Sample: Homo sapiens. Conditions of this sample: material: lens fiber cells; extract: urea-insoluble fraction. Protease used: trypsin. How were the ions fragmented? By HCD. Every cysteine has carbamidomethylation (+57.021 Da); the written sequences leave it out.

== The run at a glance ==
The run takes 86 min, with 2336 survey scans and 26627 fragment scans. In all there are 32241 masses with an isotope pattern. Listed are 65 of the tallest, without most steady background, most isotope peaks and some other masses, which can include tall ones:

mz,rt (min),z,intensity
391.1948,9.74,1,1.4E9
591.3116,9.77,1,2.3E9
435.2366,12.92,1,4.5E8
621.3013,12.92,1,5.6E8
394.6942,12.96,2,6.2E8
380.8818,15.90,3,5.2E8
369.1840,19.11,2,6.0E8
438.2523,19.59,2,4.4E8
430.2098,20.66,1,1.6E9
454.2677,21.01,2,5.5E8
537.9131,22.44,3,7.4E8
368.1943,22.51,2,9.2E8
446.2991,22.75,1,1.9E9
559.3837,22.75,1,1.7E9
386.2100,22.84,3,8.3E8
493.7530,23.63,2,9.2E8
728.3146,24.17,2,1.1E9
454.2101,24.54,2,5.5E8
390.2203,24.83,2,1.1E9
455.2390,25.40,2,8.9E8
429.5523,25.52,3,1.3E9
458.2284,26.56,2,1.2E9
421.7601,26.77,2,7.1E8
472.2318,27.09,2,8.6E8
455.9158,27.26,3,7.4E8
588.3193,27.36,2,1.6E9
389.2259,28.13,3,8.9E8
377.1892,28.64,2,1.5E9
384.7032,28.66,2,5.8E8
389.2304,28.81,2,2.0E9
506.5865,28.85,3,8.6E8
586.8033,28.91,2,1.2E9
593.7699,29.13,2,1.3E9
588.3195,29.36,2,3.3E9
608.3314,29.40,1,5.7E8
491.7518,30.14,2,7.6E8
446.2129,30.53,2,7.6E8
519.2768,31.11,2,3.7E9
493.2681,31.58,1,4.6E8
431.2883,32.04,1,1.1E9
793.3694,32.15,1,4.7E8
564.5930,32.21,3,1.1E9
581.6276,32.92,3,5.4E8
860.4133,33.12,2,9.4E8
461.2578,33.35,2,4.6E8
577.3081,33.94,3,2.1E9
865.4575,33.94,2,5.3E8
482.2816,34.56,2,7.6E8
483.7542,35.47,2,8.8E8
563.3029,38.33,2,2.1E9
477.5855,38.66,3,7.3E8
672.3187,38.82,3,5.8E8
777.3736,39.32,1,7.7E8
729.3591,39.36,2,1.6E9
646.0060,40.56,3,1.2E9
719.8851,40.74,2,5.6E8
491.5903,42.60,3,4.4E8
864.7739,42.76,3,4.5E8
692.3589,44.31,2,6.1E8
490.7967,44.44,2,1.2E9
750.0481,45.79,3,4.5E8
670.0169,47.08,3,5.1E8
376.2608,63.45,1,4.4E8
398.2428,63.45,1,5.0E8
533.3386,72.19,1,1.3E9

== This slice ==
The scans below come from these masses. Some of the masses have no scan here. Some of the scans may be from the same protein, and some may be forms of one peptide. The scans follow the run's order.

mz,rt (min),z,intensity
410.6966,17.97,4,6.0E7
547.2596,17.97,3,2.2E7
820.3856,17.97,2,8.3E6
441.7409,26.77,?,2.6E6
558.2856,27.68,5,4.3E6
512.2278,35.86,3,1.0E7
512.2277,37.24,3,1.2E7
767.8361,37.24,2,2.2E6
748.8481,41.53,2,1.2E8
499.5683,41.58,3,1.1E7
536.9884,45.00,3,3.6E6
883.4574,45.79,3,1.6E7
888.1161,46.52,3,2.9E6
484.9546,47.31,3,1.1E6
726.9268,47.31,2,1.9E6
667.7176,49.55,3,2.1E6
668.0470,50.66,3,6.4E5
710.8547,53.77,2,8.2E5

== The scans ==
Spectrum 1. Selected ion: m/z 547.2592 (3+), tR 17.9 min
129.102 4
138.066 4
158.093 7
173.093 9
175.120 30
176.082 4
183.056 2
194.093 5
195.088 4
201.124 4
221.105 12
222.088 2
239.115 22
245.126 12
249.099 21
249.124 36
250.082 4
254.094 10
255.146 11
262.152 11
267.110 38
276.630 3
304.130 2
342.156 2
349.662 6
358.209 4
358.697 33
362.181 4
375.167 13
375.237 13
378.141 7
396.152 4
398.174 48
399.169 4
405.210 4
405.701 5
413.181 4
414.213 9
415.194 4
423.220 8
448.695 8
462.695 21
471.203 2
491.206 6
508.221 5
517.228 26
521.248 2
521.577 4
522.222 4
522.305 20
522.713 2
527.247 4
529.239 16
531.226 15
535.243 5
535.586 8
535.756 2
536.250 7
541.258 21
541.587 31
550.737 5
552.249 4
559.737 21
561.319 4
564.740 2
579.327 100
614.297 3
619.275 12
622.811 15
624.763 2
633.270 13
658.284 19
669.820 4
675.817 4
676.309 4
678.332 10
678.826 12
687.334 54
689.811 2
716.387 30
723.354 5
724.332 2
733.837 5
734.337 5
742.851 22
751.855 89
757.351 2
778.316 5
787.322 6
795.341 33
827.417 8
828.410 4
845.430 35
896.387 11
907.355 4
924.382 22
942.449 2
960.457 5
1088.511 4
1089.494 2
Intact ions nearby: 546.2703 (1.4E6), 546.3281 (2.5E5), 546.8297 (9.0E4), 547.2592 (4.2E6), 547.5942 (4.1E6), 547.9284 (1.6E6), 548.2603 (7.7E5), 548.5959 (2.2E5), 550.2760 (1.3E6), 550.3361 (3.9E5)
Candidate: HEERQDEHGFISR (confident)
Peak assignments: 579.327 is y5+; 751.855 is y12++; 687.334 is y11++; 398.174 is b6++; 267.110 is b2+; 845.430 is y7+; 358.697 is y6++; 795.341 is b6+; 541.587 is parent-NH3+++; 716.387 is y6+; 175.120 is y1+; 742.851 is y12-H2O++; 924.382 is b7+; 239.115 is a2+; 559.737 is b9++; 462.695 is b7++; 249.099 is b2-H2O+; 541.258 is parent-H2O+++; 522.305 is y4+; 529.239 is internal ERQD; 531.226 is b8++; 622.811 is y10++; 633.270 is b10++; 375.237 is y3+; 678.826 is y11-NH3++; 245.126 is y2-NH3+; 262.152 is y2+; 896.387 is a7+; 678.332 is y11-H2O++; 414.213 is y7-H2O++; 423.220 is y7++; 827.417 is y7-H2O+; 158.093 is y1-NH3+; 536.250 is y9-NH3++; 378.141 is b3-H2O+; 778.316 is b6-NH3+; 960.457 is y8+; 552.249 is b4+; 522.222 is b8-H2O++; 396.152 is b3+; 828.410 is y7-NH3+; 907.355 is b7-NH3+; 358.209 is y3-NH3+; 561.319 is y5-H2O+; 415.194 is internal EER; 1088.511 is y9+; 201.124 is internal IS; 195.088 is internal HG; 276.630 is b4++; 614.297 is y10-NH3++; 535.756 is y9-H2O++; 471.203 is internal EHGF; 624.763 is b10-NH3++; 342.156 is internal HGF; 689.811 is b11++; 942.449 is y8-H2O+; 522.713 is b8-NH3++

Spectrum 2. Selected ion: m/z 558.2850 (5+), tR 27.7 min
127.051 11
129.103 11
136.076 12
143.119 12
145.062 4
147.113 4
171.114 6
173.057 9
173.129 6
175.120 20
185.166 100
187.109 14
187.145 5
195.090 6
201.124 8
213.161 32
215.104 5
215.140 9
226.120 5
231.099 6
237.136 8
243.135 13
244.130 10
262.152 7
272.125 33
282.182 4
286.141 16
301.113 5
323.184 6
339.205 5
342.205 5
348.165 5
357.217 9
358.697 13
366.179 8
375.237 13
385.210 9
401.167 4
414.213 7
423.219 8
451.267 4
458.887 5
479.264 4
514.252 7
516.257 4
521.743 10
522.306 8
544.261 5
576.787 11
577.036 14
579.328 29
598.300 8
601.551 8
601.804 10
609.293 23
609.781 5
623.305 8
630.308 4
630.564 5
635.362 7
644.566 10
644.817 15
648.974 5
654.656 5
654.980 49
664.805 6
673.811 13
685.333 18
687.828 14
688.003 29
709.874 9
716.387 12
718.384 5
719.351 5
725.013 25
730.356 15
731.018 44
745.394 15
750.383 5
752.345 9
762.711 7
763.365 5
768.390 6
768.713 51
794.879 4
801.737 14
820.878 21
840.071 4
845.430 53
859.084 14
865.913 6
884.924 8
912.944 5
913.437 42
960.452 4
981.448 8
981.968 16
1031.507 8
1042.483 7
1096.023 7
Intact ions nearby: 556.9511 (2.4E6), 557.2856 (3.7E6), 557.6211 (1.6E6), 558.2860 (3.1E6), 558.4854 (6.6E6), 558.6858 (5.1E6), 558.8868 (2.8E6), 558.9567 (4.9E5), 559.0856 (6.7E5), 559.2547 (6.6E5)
Relative to scan 1, this peptide measures about 1147.63 Da heavier. Recurring here: that scan's y3+, y4+, y5+, y6+, y6++, y7+, y7++ and y8+.
Candidate: VLGDVIEVHGKHEERQ(deam)DEHGFISR (probable)
Peak assignments: 185.166 is a2+; 845.430 is y7+; 768.713 is y19+++; 654.980 is y16+++; 731.018 is y18+++; 913.437 is y15++; 272.125 is internal GDV; 213.161 is b2+; 688.003 is y17+++; 579.328 is y5+; 609.293 is y15+++; 820.878 is y13++; 175.120 is y1+; 981.968 is y16++; 286.141 is internal LGD; 187.109 is internal DV-CO; 859.084 is y22+++; 801.737 is y20+++; 687.828 is y11++; 243.135 is internal IE; 358.697 is y6++; 375.237 is y3+; 143.119 is internal LG-CO; 716.387 is y6+; 385.210 is b4+; 357.217 is a4+; 215.140 is internal IE-CO; 752.345 is y12++; 173.057 is internal GD; 237.136 is internal VH; 201.124 is internal IS; 423.219 is y7++; 884.924 is y14++; 522.306 is y4+; 366.179 is internal EVH; 623.305 is y10++; 1031.507 is y17++; 262.152 is y2+; 1096.023 is y18++; 414.213 is y7-H2O++; 173.129 is internal IS-CO; 171.114 is internal LG; 323.184 is internal HGK; 195.090 is internal HG; 458.887 is y11+++; 342.205 is internal VIE; 215.104 is internal DV; 960.452 is y8+; 840.071 is y21+++; 479.264 is internal IEVH; 145.062 is internal GD-CO

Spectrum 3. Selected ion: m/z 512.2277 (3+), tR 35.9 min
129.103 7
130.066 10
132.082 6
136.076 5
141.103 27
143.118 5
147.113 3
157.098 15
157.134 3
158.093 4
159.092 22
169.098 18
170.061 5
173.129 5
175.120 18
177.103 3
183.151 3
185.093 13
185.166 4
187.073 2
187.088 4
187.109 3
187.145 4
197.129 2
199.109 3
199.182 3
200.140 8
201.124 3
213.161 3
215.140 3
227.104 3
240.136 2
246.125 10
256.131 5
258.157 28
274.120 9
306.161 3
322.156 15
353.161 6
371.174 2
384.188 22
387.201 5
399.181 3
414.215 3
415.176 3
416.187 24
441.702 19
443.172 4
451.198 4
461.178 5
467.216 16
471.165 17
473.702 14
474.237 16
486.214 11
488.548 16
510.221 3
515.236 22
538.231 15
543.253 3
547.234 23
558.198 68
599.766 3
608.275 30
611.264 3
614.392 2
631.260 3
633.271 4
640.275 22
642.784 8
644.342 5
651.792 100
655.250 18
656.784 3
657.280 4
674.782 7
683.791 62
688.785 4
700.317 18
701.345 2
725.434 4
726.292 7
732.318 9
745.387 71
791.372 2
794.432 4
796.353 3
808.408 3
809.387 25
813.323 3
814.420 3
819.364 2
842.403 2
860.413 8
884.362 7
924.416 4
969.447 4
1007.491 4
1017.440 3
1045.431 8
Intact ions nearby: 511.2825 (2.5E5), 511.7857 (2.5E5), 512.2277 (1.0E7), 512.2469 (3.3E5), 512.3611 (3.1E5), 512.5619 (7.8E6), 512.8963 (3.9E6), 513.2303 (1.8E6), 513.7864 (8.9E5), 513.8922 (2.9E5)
Candidate: APSWFDTGLSEM(ox)R plus a sodium ion in place of a proton (+21.982 Da), site not determined (probable)
Peak assignments: 651.792 is y11-CH4SO++; 745.387 is y7-CH4SO+; 558.198 is internal SWFD(na); 683.791 is y11++; 608.275 is y10-CH4SO++; 258.157 is y2-CH4SO+; 141.103 is a2+; 809.387 is y7+; 547.234 is y9++; 640.275 is y10++; 515.236 is y9-CH4SO++; 159.092 is imm. W; 441.702 is y8-CH4SO++; 169.098 is b2+; 700.317 is y12-CH4SO++; 655.250 is internal PSWFD(na); 175.120 is y1+; 471.165 is internal WFD(na); 488.548 is y12+++; 474.237 is y4-CH4SO+; 322.156 is y2+; 538.231 is y4+; 473.702 is y8++; 732.318 is y12++; 674.782 is y11-H2O++; 726.292 is b6+; 884.362 is b8+; 353.161 is internal PSW-H2O; 644.342 is y6-CH4SO+; 387.201 is y3-CH4SO+; 256.131 is b3+; 451.198 is y3+; 158.093 is y1-NH3+; 791.372 is y7-H2O+; 371.174 is internal PSW

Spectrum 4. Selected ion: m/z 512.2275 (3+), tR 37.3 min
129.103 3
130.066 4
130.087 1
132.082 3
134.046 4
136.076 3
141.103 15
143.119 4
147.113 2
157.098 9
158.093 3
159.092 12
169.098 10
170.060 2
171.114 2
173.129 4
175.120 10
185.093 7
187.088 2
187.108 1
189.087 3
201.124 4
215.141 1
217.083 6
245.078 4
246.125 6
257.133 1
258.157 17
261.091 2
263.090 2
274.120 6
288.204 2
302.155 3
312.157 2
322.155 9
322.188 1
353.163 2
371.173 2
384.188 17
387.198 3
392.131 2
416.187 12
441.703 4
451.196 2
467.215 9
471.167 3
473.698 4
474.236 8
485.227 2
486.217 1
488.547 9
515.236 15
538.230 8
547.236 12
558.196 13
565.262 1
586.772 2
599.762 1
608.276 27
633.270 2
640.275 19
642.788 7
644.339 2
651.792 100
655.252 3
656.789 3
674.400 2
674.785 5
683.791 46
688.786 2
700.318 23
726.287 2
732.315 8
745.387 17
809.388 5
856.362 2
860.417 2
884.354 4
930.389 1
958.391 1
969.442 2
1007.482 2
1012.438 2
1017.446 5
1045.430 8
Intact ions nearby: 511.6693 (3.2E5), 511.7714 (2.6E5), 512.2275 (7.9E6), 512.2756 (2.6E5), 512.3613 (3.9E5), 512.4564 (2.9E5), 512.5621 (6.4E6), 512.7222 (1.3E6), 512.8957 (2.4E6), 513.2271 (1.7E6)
Same precursor as scan 3. Shared peaks include scan 3's y4+, y7+, y8++, y9++, y10++, y11++, y12++ and y12+++.
Candidate: APSWFDTGLSEM(ox)R with a sodium ion in place of a proton (+21.982 Da); the site is not settled (probable)
Peak assignments: 651.792 is y11-CH4SO++; 683.791 is y11++; 608.276 is y10-CH4SO++; 700.318 is y12-CH4SO++; 640.275 is y10++; 258.157 is y2-CH4SO+; 745.387 is y7-CH4SO+; 141.103 is a2+; 515.236 is y9-CH4SO++; 558.196 is internal SWFD(na); 159.092 is imm. W; 547.236 is y9++; 175.120 is y1+; 169.098 is b2+; 488.547 is y12+++; 322.155 is y2+; 732.315 is y12++; 538.230 is y4+; 809.388 is y7+; 674.785 is y11-H2O++; 473.698 is y8++; 884.354 is b8+; 441.703 is y8-CH4SO++; 655.252 is internal PSWFD(na); 471.167 is internal WFD(na); 158.093 is y1-NH3+; 387.198 is y3-CH4SO+; 353.163 is internal PSW-H2O; 644.339 is y6-CH4SO+; 726.287 is b6+; 371.173 is internal PSW; 451.196 is y3+; 856.362 is a8+

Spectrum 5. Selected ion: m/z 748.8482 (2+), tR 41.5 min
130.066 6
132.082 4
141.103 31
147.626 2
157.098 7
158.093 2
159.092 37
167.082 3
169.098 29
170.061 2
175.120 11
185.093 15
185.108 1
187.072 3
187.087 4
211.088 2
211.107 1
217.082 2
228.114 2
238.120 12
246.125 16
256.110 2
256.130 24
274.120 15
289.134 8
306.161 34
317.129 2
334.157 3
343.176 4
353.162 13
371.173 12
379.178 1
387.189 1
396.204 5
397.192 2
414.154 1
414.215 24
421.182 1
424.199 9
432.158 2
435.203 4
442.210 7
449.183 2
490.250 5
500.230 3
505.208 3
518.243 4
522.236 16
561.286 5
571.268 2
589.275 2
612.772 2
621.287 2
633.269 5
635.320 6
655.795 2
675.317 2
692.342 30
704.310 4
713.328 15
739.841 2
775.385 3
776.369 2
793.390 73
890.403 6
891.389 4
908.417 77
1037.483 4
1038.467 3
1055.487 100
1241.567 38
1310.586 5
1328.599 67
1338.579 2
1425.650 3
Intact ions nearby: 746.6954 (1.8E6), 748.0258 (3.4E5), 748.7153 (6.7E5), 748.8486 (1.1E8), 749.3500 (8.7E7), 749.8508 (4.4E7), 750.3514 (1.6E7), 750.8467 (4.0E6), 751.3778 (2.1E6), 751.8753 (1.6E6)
Relative to scan 4, this peptide measures about 37.98 Da lighter. The peaks in common include scan 4's b2+ and y1+. Moved by the same mass, divided by the ion's charge: scan 4's y10++ to 621.287, y12++ to 713.328.
Candidate: APSWFDTGLSEMR (confident)
Peak assignments: 1055.487 is y9+; 908.417 is y8+; 793.390 is y7+; 1328.599 is y11+; 1241.567 is y10+; 159.092 is imm. W; 306.161 is y2+; 141.103 is a2+; 692.342 is y6+; 169.098 is b2+; 256.130 is b3+; 414.215 is a4+; 246.125 is internal SW-CO; 522.236 is y4+; 185.093 is internal PS; 713.328 is y12++; 274.120 is internal SW; 353.162 is internal PSW-H2O; 371.173 is internal PSW; 238.120 is b3-H2O+; 175.120 is y1+; 424.199 is b4-H2O+; 289.134 is y2-NH3+; 157.098 is internal PS-CO; 442.210 is b4+; 635.320 is y5+; 890.403 is y8-H2O+; 561.286 is a5+; 1310.586 is y11-H2O+; 633.269 is internal PSWFD; 1037.483 is y9-H2O+; 704.310 is b6+; 891.389 is y8-NH3+; 518.243 is internal PSWF; 435.203 is y3+; 334.157 is internal WF; 775.385 is y7-H2O+; 1038.467 is y9-NH3+; 167.082 is internal PS-H2O; 505.208 is y4-NH3+; 1425.650 is y12+; 571.268 is b5-H2O+; 675.317 is y6-NH3+; 449.183 is internal WFD; 589.275 is b5+; 739.841 is parent-H2O++; 158.093 is y1-NH3+; 621.287 is y10++; 612.772 is y10-NH3++; 655.795 is y11-H2O++; 217.082 is internal DT; 776.369 is y7-NH3+; 256.110 is internal SW-H2O; 387.189 is internal DTGL

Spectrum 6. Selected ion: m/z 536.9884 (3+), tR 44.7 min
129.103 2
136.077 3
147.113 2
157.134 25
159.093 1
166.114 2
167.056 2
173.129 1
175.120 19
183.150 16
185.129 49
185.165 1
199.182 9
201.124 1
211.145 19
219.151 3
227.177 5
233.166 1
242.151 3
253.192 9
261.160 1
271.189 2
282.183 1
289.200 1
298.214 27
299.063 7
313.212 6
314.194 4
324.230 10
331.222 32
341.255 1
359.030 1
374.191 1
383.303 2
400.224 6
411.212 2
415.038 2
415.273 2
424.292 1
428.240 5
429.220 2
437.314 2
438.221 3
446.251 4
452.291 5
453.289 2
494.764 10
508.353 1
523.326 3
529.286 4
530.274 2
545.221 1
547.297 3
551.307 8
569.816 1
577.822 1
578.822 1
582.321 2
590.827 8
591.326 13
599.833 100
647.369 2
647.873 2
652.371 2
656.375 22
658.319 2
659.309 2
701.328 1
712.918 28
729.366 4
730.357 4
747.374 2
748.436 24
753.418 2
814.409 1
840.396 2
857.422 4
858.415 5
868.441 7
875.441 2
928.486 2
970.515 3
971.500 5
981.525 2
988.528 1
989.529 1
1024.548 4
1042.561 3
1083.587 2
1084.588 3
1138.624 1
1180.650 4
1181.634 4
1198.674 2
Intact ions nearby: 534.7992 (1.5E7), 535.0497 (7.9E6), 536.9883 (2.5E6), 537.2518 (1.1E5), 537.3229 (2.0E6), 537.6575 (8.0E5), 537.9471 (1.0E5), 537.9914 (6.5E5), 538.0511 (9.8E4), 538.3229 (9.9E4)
Candidate: IALLPLLQAETDRR (confident)
Peak assignments: 599.833 is y10++; 185.129 is b2+; 331.222 is y2+; 712.918 is y12++; 298.214 is b3+; 157.134 is a2+; 748.436 is y13++; 656.375 is y11++; 175.120 is y1+; 211.145 is internal LP; 183.150 is internal LP-CO; 591.326 is y10-NH3++; 494.764 is y8++; 324.230 is internal LLP; 199.182 is internal LL-CO; 590.827 is y10-H2O++; 551.307 is y9++; 313.212 is y2-H2O+; 971.500 is y8-NH3+; 428.240 is y3-H2O+; 858.415 is y7-NH3+; 227.177 is internal LL; 452.291 is internal PLLQ; 1181.634 is y10-NH3+; 730.357 is y6-NH3+; 314.194 is y2-NH3+; 729.366 is y6-H2O+; 529.286 is y4-H2O+; 857.422 is y7-H2O+; 1180.650 is y10-H2O+; 446.251 is y3+; 547.297 is y4+; 242.151 is internal LQ; 1084.588 is y9-NH3+; 523.326 is internal PLLQA; 438.221 is y7++; 970.515 is y8-H2O+; 647.873 is y11-H2O++ isotope; 652.371 is internal PLLQAE; 747.374 is y6+; 530.274 is y4-NH3+; 429.220 is y3-NH3+; 647.369 is y11-H2O++; 659.309 is y5-NH3+; 875.441 is y7+; 437.314 is internal LLPL; 166.114 is y2++; 1083.587 is y9-H2O+; 989.529 is y8+ isotope; 988.528 is y8+; 374.191 is y6++; 508.353 is b5+

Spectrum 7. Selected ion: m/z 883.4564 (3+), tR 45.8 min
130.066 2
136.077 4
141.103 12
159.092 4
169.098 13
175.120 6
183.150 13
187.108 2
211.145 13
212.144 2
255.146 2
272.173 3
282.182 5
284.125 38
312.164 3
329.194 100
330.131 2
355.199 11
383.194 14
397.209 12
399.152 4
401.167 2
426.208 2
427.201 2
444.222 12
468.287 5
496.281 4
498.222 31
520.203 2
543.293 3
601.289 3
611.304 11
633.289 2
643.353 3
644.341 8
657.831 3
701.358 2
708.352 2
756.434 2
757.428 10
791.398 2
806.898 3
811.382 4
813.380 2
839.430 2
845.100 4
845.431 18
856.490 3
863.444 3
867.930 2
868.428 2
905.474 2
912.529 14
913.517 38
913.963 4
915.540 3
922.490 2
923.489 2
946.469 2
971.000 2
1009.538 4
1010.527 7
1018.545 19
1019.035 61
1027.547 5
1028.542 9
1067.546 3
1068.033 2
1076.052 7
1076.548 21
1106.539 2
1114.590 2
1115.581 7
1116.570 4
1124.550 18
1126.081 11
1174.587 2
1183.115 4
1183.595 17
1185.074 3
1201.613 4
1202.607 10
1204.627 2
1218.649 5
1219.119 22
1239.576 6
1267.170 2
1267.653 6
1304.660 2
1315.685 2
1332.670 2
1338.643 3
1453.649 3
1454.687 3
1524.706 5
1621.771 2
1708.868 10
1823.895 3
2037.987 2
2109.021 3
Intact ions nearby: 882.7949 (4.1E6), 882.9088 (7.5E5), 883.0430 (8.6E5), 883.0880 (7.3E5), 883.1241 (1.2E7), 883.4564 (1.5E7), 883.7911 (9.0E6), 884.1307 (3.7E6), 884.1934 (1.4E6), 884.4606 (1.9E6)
Candidate: not identified

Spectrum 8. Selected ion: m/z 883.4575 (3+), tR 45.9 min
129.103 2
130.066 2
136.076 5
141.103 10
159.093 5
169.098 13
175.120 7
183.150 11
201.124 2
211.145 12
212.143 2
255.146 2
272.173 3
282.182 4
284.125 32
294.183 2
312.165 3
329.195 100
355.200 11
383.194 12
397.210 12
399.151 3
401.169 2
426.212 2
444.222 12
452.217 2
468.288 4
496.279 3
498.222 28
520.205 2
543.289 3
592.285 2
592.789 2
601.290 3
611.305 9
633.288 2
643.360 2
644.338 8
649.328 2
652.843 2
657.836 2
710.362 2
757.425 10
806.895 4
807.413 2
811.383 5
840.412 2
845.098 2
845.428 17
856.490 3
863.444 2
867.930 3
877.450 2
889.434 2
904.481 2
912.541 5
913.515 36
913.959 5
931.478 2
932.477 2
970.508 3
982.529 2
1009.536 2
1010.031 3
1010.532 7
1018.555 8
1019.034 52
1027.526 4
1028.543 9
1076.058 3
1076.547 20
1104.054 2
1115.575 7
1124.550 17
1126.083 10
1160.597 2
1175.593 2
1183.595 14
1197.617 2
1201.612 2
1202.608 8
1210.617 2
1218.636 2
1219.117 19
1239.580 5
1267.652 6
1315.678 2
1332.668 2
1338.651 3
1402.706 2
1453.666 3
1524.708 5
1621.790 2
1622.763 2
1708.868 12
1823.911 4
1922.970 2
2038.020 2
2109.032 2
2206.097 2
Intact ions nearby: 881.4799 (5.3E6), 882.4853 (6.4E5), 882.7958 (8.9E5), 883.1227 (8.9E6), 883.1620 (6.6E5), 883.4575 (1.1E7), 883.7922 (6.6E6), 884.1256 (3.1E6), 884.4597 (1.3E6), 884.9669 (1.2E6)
Candidate: no reliable match

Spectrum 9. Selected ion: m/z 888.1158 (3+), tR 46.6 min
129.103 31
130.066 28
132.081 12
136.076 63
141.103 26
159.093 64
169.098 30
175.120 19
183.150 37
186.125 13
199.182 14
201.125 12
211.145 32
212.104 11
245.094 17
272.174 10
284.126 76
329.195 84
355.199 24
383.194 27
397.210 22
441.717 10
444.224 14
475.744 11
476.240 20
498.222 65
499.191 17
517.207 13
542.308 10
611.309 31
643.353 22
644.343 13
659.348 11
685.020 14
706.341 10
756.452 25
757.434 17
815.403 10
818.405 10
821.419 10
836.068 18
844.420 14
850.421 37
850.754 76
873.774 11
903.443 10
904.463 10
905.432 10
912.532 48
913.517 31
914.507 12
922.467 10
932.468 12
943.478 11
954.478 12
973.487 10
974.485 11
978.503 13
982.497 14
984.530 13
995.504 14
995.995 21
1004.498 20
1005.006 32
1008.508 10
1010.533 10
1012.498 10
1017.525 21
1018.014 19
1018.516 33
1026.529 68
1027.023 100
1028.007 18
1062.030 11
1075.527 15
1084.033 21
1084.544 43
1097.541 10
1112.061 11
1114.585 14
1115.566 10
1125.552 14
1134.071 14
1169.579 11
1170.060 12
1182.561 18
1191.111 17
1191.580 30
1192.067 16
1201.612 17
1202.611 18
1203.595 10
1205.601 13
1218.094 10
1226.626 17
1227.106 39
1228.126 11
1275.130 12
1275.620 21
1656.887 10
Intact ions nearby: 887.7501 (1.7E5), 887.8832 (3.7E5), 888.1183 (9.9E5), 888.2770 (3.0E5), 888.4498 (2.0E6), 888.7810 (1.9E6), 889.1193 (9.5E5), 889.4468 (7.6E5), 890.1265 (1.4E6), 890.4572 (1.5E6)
Candidate: no confident match

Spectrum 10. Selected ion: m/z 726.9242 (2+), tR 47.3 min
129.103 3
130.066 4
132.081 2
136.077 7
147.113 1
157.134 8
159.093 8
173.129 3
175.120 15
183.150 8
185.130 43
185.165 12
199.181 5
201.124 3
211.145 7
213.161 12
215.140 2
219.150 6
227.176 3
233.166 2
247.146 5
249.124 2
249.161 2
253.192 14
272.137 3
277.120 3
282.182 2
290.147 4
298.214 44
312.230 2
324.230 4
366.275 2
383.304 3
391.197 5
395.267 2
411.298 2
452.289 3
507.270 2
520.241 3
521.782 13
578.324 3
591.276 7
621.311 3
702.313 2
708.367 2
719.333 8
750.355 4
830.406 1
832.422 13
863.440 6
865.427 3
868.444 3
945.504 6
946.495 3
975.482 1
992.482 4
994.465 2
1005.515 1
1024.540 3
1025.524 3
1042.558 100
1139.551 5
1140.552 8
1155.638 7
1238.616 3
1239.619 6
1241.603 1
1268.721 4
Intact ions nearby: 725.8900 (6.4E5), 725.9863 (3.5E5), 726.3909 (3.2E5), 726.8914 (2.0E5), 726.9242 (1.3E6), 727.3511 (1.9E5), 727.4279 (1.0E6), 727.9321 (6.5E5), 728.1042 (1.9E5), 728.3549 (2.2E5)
Relative to scan 6, the neutral mass is about 156.11 Da lighter. The peaks in common include that scan's b2+, b3+ and y1+. Shifted by that mass: that scan's y3+ to 290.147 (y2+ here), y4+ to 391.197 (y3+ here), y6+ to 591.276 (y5+ here), y7+ to 719.333 (y6+ here), y8+ to 832.422 (y7+ here).
Candidate: IALLPLLQAETDR (confident)
Peak assignments: 1042.558 is y9+; 298.214 is b3+; 185.130 is b2+; 175.120 is y1+; 832.422 is y7+; 521.782 is y9++; 157.134 is a2+; 719.333 is y6+; 183.150 is internal LP-CO; 1155.638 is y10+; 211.145 is internal LP; 591.276 is y5+; 945.504 is y8+; 391.197 is y3+; 199.181 is internal LL-CO; 324.230 is internal LLP; 1268.721 is y11+; 290.147 is y2+; 227.176 is internal LL; 578.324 is y10++; 383.304 is a4+; 272.137 is y2-H2O+; 452.289 is internal PLLQ; 520.241 is y4+; 1024.540 is y9-H2O+; 1025.524 is y9-NH3+; 702.313 is y6-NH3+; 395.267 is internal ALLP; 411.298 is b4+

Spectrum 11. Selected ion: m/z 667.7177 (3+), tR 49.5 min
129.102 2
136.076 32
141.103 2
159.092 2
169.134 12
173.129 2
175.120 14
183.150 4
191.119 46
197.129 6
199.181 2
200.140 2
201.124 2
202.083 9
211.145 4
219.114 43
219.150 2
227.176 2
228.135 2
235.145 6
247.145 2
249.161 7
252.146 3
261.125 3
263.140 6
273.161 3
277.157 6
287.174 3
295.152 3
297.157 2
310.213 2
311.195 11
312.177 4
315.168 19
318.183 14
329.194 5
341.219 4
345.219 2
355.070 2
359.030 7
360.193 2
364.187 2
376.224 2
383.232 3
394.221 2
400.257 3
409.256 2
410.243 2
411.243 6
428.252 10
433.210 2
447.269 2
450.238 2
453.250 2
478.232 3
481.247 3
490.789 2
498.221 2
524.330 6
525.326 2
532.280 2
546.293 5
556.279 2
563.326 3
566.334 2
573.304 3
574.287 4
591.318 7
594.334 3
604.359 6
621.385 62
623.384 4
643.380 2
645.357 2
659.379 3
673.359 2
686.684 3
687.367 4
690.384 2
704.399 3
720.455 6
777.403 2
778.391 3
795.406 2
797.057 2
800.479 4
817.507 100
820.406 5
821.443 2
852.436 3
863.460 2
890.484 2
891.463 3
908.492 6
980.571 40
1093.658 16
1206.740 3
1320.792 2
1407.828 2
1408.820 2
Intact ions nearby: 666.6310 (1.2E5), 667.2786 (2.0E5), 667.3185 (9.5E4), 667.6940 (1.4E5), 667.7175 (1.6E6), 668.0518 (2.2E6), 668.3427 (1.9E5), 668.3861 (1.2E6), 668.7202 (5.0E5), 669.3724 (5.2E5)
Candidate: AFVYLSNLLYPVPLVHR (confident)
Peak assignments: 817.507 is y7+; 621.385 is y5+; 191.119 is a2+; 219.114 is b2+; 980.571 is y8+; 136.076 is imm. Y; 315.168 is internal LSN; 1093.658 is y9+; 318.183 is b3+; 175.120 is y1+; 169.134 is internal PV-CO; 311.195 is y5++; 428.252 is internal LSNL; 202.083 is internal SN; 249.161 is internal YL-CO; 263.140 is internal VY; 908.492 is b8+; 524.330 is y4+; 235.145 is internal VY-CO; 720.455 is y6+; 411.243 is y3+; 604.359 is y5-NH3+; 197.129 is internal PV; 277.157 is internal YL; 211.145 is internal PL; 312.177 is y2+; 183.150 is internal PL-CO; 800.479 is y7-NH3+; 341.219 is internal NLL; 261.125 is internal YP; 481.247 is b4+; 478.232 is internal YLSN; 594.334 is b5+; 295.152 is y2-NH3+; 1206.740 is y10+; 891.463 is b8-NH3+; 1320.792 is y11+; 228.135 is internal NL; 200.140 is internal NL-CO; 219.150 is internal FV-CO; 1408.820 is y12+ isotope; 777.403 is b7-H2O+; 297.157 is internal LSN-H2O; 310.213 is internal VPL; 394.221 is y3-NH3+; 1407.828 is y12+; 890.484 is b8-H2O+; 199.181 is internal LL-CO; 490.789 is y8++; 795.406 is b7+; 360.193 is internal YPV; 173.129 is internal LS-CO; 201.124 is internal LS; 409.256 is y7++; 247.145 is internal FV; 364.187 is internal YLS; 376.224 is internal VYL; 453.250 is a4+; 227.176 is internal LL; 566.334 is a5+

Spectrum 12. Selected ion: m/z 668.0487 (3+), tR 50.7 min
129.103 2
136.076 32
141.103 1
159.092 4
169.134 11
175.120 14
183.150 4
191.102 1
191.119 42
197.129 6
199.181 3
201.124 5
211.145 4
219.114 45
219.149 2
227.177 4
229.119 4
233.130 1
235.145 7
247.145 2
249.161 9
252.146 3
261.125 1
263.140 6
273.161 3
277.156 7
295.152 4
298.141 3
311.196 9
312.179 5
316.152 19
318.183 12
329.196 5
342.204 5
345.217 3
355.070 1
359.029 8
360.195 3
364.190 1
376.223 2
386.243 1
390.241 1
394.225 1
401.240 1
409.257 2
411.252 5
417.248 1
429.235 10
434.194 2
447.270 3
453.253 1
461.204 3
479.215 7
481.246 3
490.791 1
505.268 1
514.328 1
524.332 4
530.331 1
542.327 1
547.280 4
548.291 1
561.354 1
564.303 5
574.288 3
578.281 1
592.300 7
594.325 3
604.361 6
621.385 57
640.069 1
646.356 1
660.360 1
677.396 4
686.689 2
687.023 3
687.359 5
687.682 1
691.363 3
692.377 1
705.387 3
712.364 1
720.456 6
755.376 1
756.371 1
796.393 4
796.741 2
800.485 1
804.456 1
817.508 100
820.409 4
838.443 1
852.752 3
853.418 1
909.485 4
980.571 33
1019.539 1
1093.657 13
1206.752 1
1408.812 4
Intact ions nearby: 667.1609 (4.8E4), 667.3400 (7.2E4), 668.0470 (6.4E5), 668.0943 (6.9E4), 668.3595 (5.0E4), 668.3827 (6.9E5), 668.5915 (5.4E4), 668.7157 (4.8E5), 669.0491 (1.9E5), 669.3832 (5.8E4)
Against scan 11, this peptide measures about 0.99 Da heavier. Recurring here: scan 11's y5++, y6+, y7+, y7++, y8+, y8++, y9+ and y10+. Shifted by that mass: that scan's b7+ to 796.393, b8+ to 909.485, y12+ to 1408.812.
Candidate: AFVYLSN(deam)LLYPVPLVHR (probable)
Peak assignments: 817.508 is y7+; 621.385 is y5+; 219.114 is b2+; 191.119 is a2+; 980.571 is y8+; 136.076 is imm. Y; 316.152 is internal LSN(deam); 175.120 is y1+; 1093.657 is y9+; 318.183 is b3+; 169.134 is internal PV-CO; 429.235 is internal LSN(deam)L; 311.196 is y5++; 249.161 is internal YL-CO; 235.145 is internal VY-CO; 479.215 is internal YLSN(deam); 277.156 is internal YL; 197.129 is internal PV; 263.140 is internal VY; 720.456 is y6+; 604.361 is y5-NH3+; 201.124 is internal LS; 411.252 is y3+; 312.179 is y2+; 342.204 is internal N(deam)LL; 796.393 is b7+; 295.152 is y2-NH3+; 183.150 is internal PL-CO; 229.119 is internal N(deam)L; 909.485 is b8+; 524.332 is y4+; 1408.812 is y12+; 211.145 is internal PL; 227.177 is internal LL; 481.246 is b4+; 298.141 is internal LSN(deam)-H2O; 360.195 is internal YPV; 199.181 is internal LL-CO; 447.270 is internal PLVH; 594.325 is b5+; 247.145 is internal FV; 219.149 is internal FV-CO; 409.257 is y7++; 376.223 is internal VYL; 800.485 is y7-NH3+; 394.225 is y3-NH3+; 233.130 is internal YP-CO; 261.125 is internal YP; 505.268 is internal N(deam)LLY; 453.253 is a4+; 1206.752 is y10+; 490.791 is y8++; 364.190 is internal YLS; 390.241 is internal LLY

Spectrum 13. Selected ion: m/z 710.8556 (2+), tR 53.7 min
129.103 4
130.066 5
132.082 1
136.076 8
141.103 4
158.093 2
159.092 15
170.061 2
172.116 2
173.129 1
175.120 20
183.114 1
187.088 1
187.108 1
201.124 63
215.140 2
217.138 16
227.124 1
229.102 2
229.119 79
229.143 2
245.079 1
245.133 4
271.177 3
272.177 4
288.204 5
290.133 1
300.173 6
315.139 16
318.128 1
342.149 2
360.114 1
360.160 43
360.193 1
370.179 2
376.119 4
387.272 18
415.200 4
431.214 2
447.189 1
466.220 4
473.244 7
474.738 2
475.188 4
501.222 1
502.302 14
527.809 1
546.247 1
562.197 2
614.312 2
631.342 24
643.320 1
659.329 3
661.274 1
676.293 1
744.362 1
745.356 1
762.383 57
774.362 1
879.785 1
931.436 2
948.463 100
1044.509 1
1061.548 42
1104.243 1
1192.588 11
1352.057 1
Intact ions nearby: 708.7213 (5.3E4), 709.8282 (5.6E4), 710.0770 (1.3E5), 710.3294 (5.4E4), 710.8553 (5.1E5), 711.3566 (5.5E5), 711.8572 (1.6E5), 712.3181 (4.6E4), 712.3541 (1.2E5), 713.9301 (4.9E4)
Candidate: DLMLWMEDVIR (confident)
Peak assignments: 948.463 is y7+; 229.119 is b2+; 201.124 is a2+; 762.383 is y6+; 360.160 is b3+; 1061.548 is y8+; 631.342 is y5+; 175.120 is y1+; 387.272 is y3+; 217.138 is internal LM-CO; 159.092 is imm. W; 502.302 is y4+; 1192.588 is y9+; 473.244 is b4+; 300.173 is internal LW; 288.204 is y2+; 376.119 is internal MED; 272.177 is internal LW-CO; 245.133 is internal LM; 475.188 is internal MEDV; 466.220 is y7-NH3++; 659.329 is b5+; 271.177 is y2-NH3+; 474.738 is y7++; 158.093 is y1-NH3+; 614.312 is y5-NH3+; 562.197 is internal WMED; 931.436 is y7-NH3+; 431.214 is internal MLW; 342.149 is b3-H2O+; 745.356 is y6-NH3+; 245.079 is internal ED; 318.128 is internal WM; 290.133 is internal WM-CO

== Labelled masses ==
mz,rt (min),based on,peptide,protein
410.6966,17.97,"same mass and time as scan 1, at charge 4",HEERQDEHGFISR,CRYAB
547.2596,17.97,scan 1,HEERQDEHGFISR,CRYAB
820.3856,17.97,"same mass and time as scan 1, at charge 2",HEERQDEHGFISR,CRYAB
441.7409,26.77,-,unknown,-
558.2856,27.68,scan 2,VLGDVIEVHGKHEERQ(deam)DEHGFISR,CRYAB
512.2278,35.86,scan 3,APSWFDTGLSEM(ox)R with a sodium ion in place of a proton (+21.982 Da) (unlocalised),CRYAB
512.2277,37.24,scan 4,APSWFDTGLSEM(ox)R + a sodium ion in place of a proton (+21.982 Da) (site open),CRYAB
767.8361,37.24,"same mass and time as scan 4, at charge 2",APSWFDTGLSEM(ox)R with a sodium ion in place of a proton (+21.982 Da) (unlocalised),CRYAB
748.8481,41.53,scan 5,APSWFDTGLSEMR,CRYAB
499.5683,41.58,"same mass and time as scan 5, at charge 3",APSWFDTGLSEMR,CRYAB
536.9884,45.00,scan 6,IALLPLLQAETDRR,NDUFA13
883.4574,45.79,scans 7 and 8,unknown,-
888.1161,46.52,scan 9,unknown,-
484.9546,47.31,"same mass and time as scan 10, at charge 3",IALLPLLQAETDR,NDUFA13
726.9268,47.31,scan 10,IALLPLLQAETDR,NDUFA13
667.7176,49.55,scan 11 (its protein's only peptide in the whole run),AFVYLSNLLYPVPLVHR,KIF1A (rests on one peptide)
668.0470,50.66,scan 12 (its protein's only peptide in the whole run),AFVYLSN(deam)LLYPVPLVHR,KIF1A (rests on one peptide)
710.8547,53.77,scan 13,DLMLWMEDVIR,SPTBN1

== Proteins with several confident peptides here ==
- Scans 1, 2, 3, 4 and 5: 3 peptides of Alpha-crystallin B chain (CRYAB, P02511). These scans cover residues 57-69 and 93-116 of its 175 residues.
- Scans 6 and 10: 2 peptides of NADH dehydrogenase [ubiquinone] 1 alpha subcomplex subunit 13 (NDUFA13, Q9P0J0). These scans cover residues 69-82 of its 144 residues.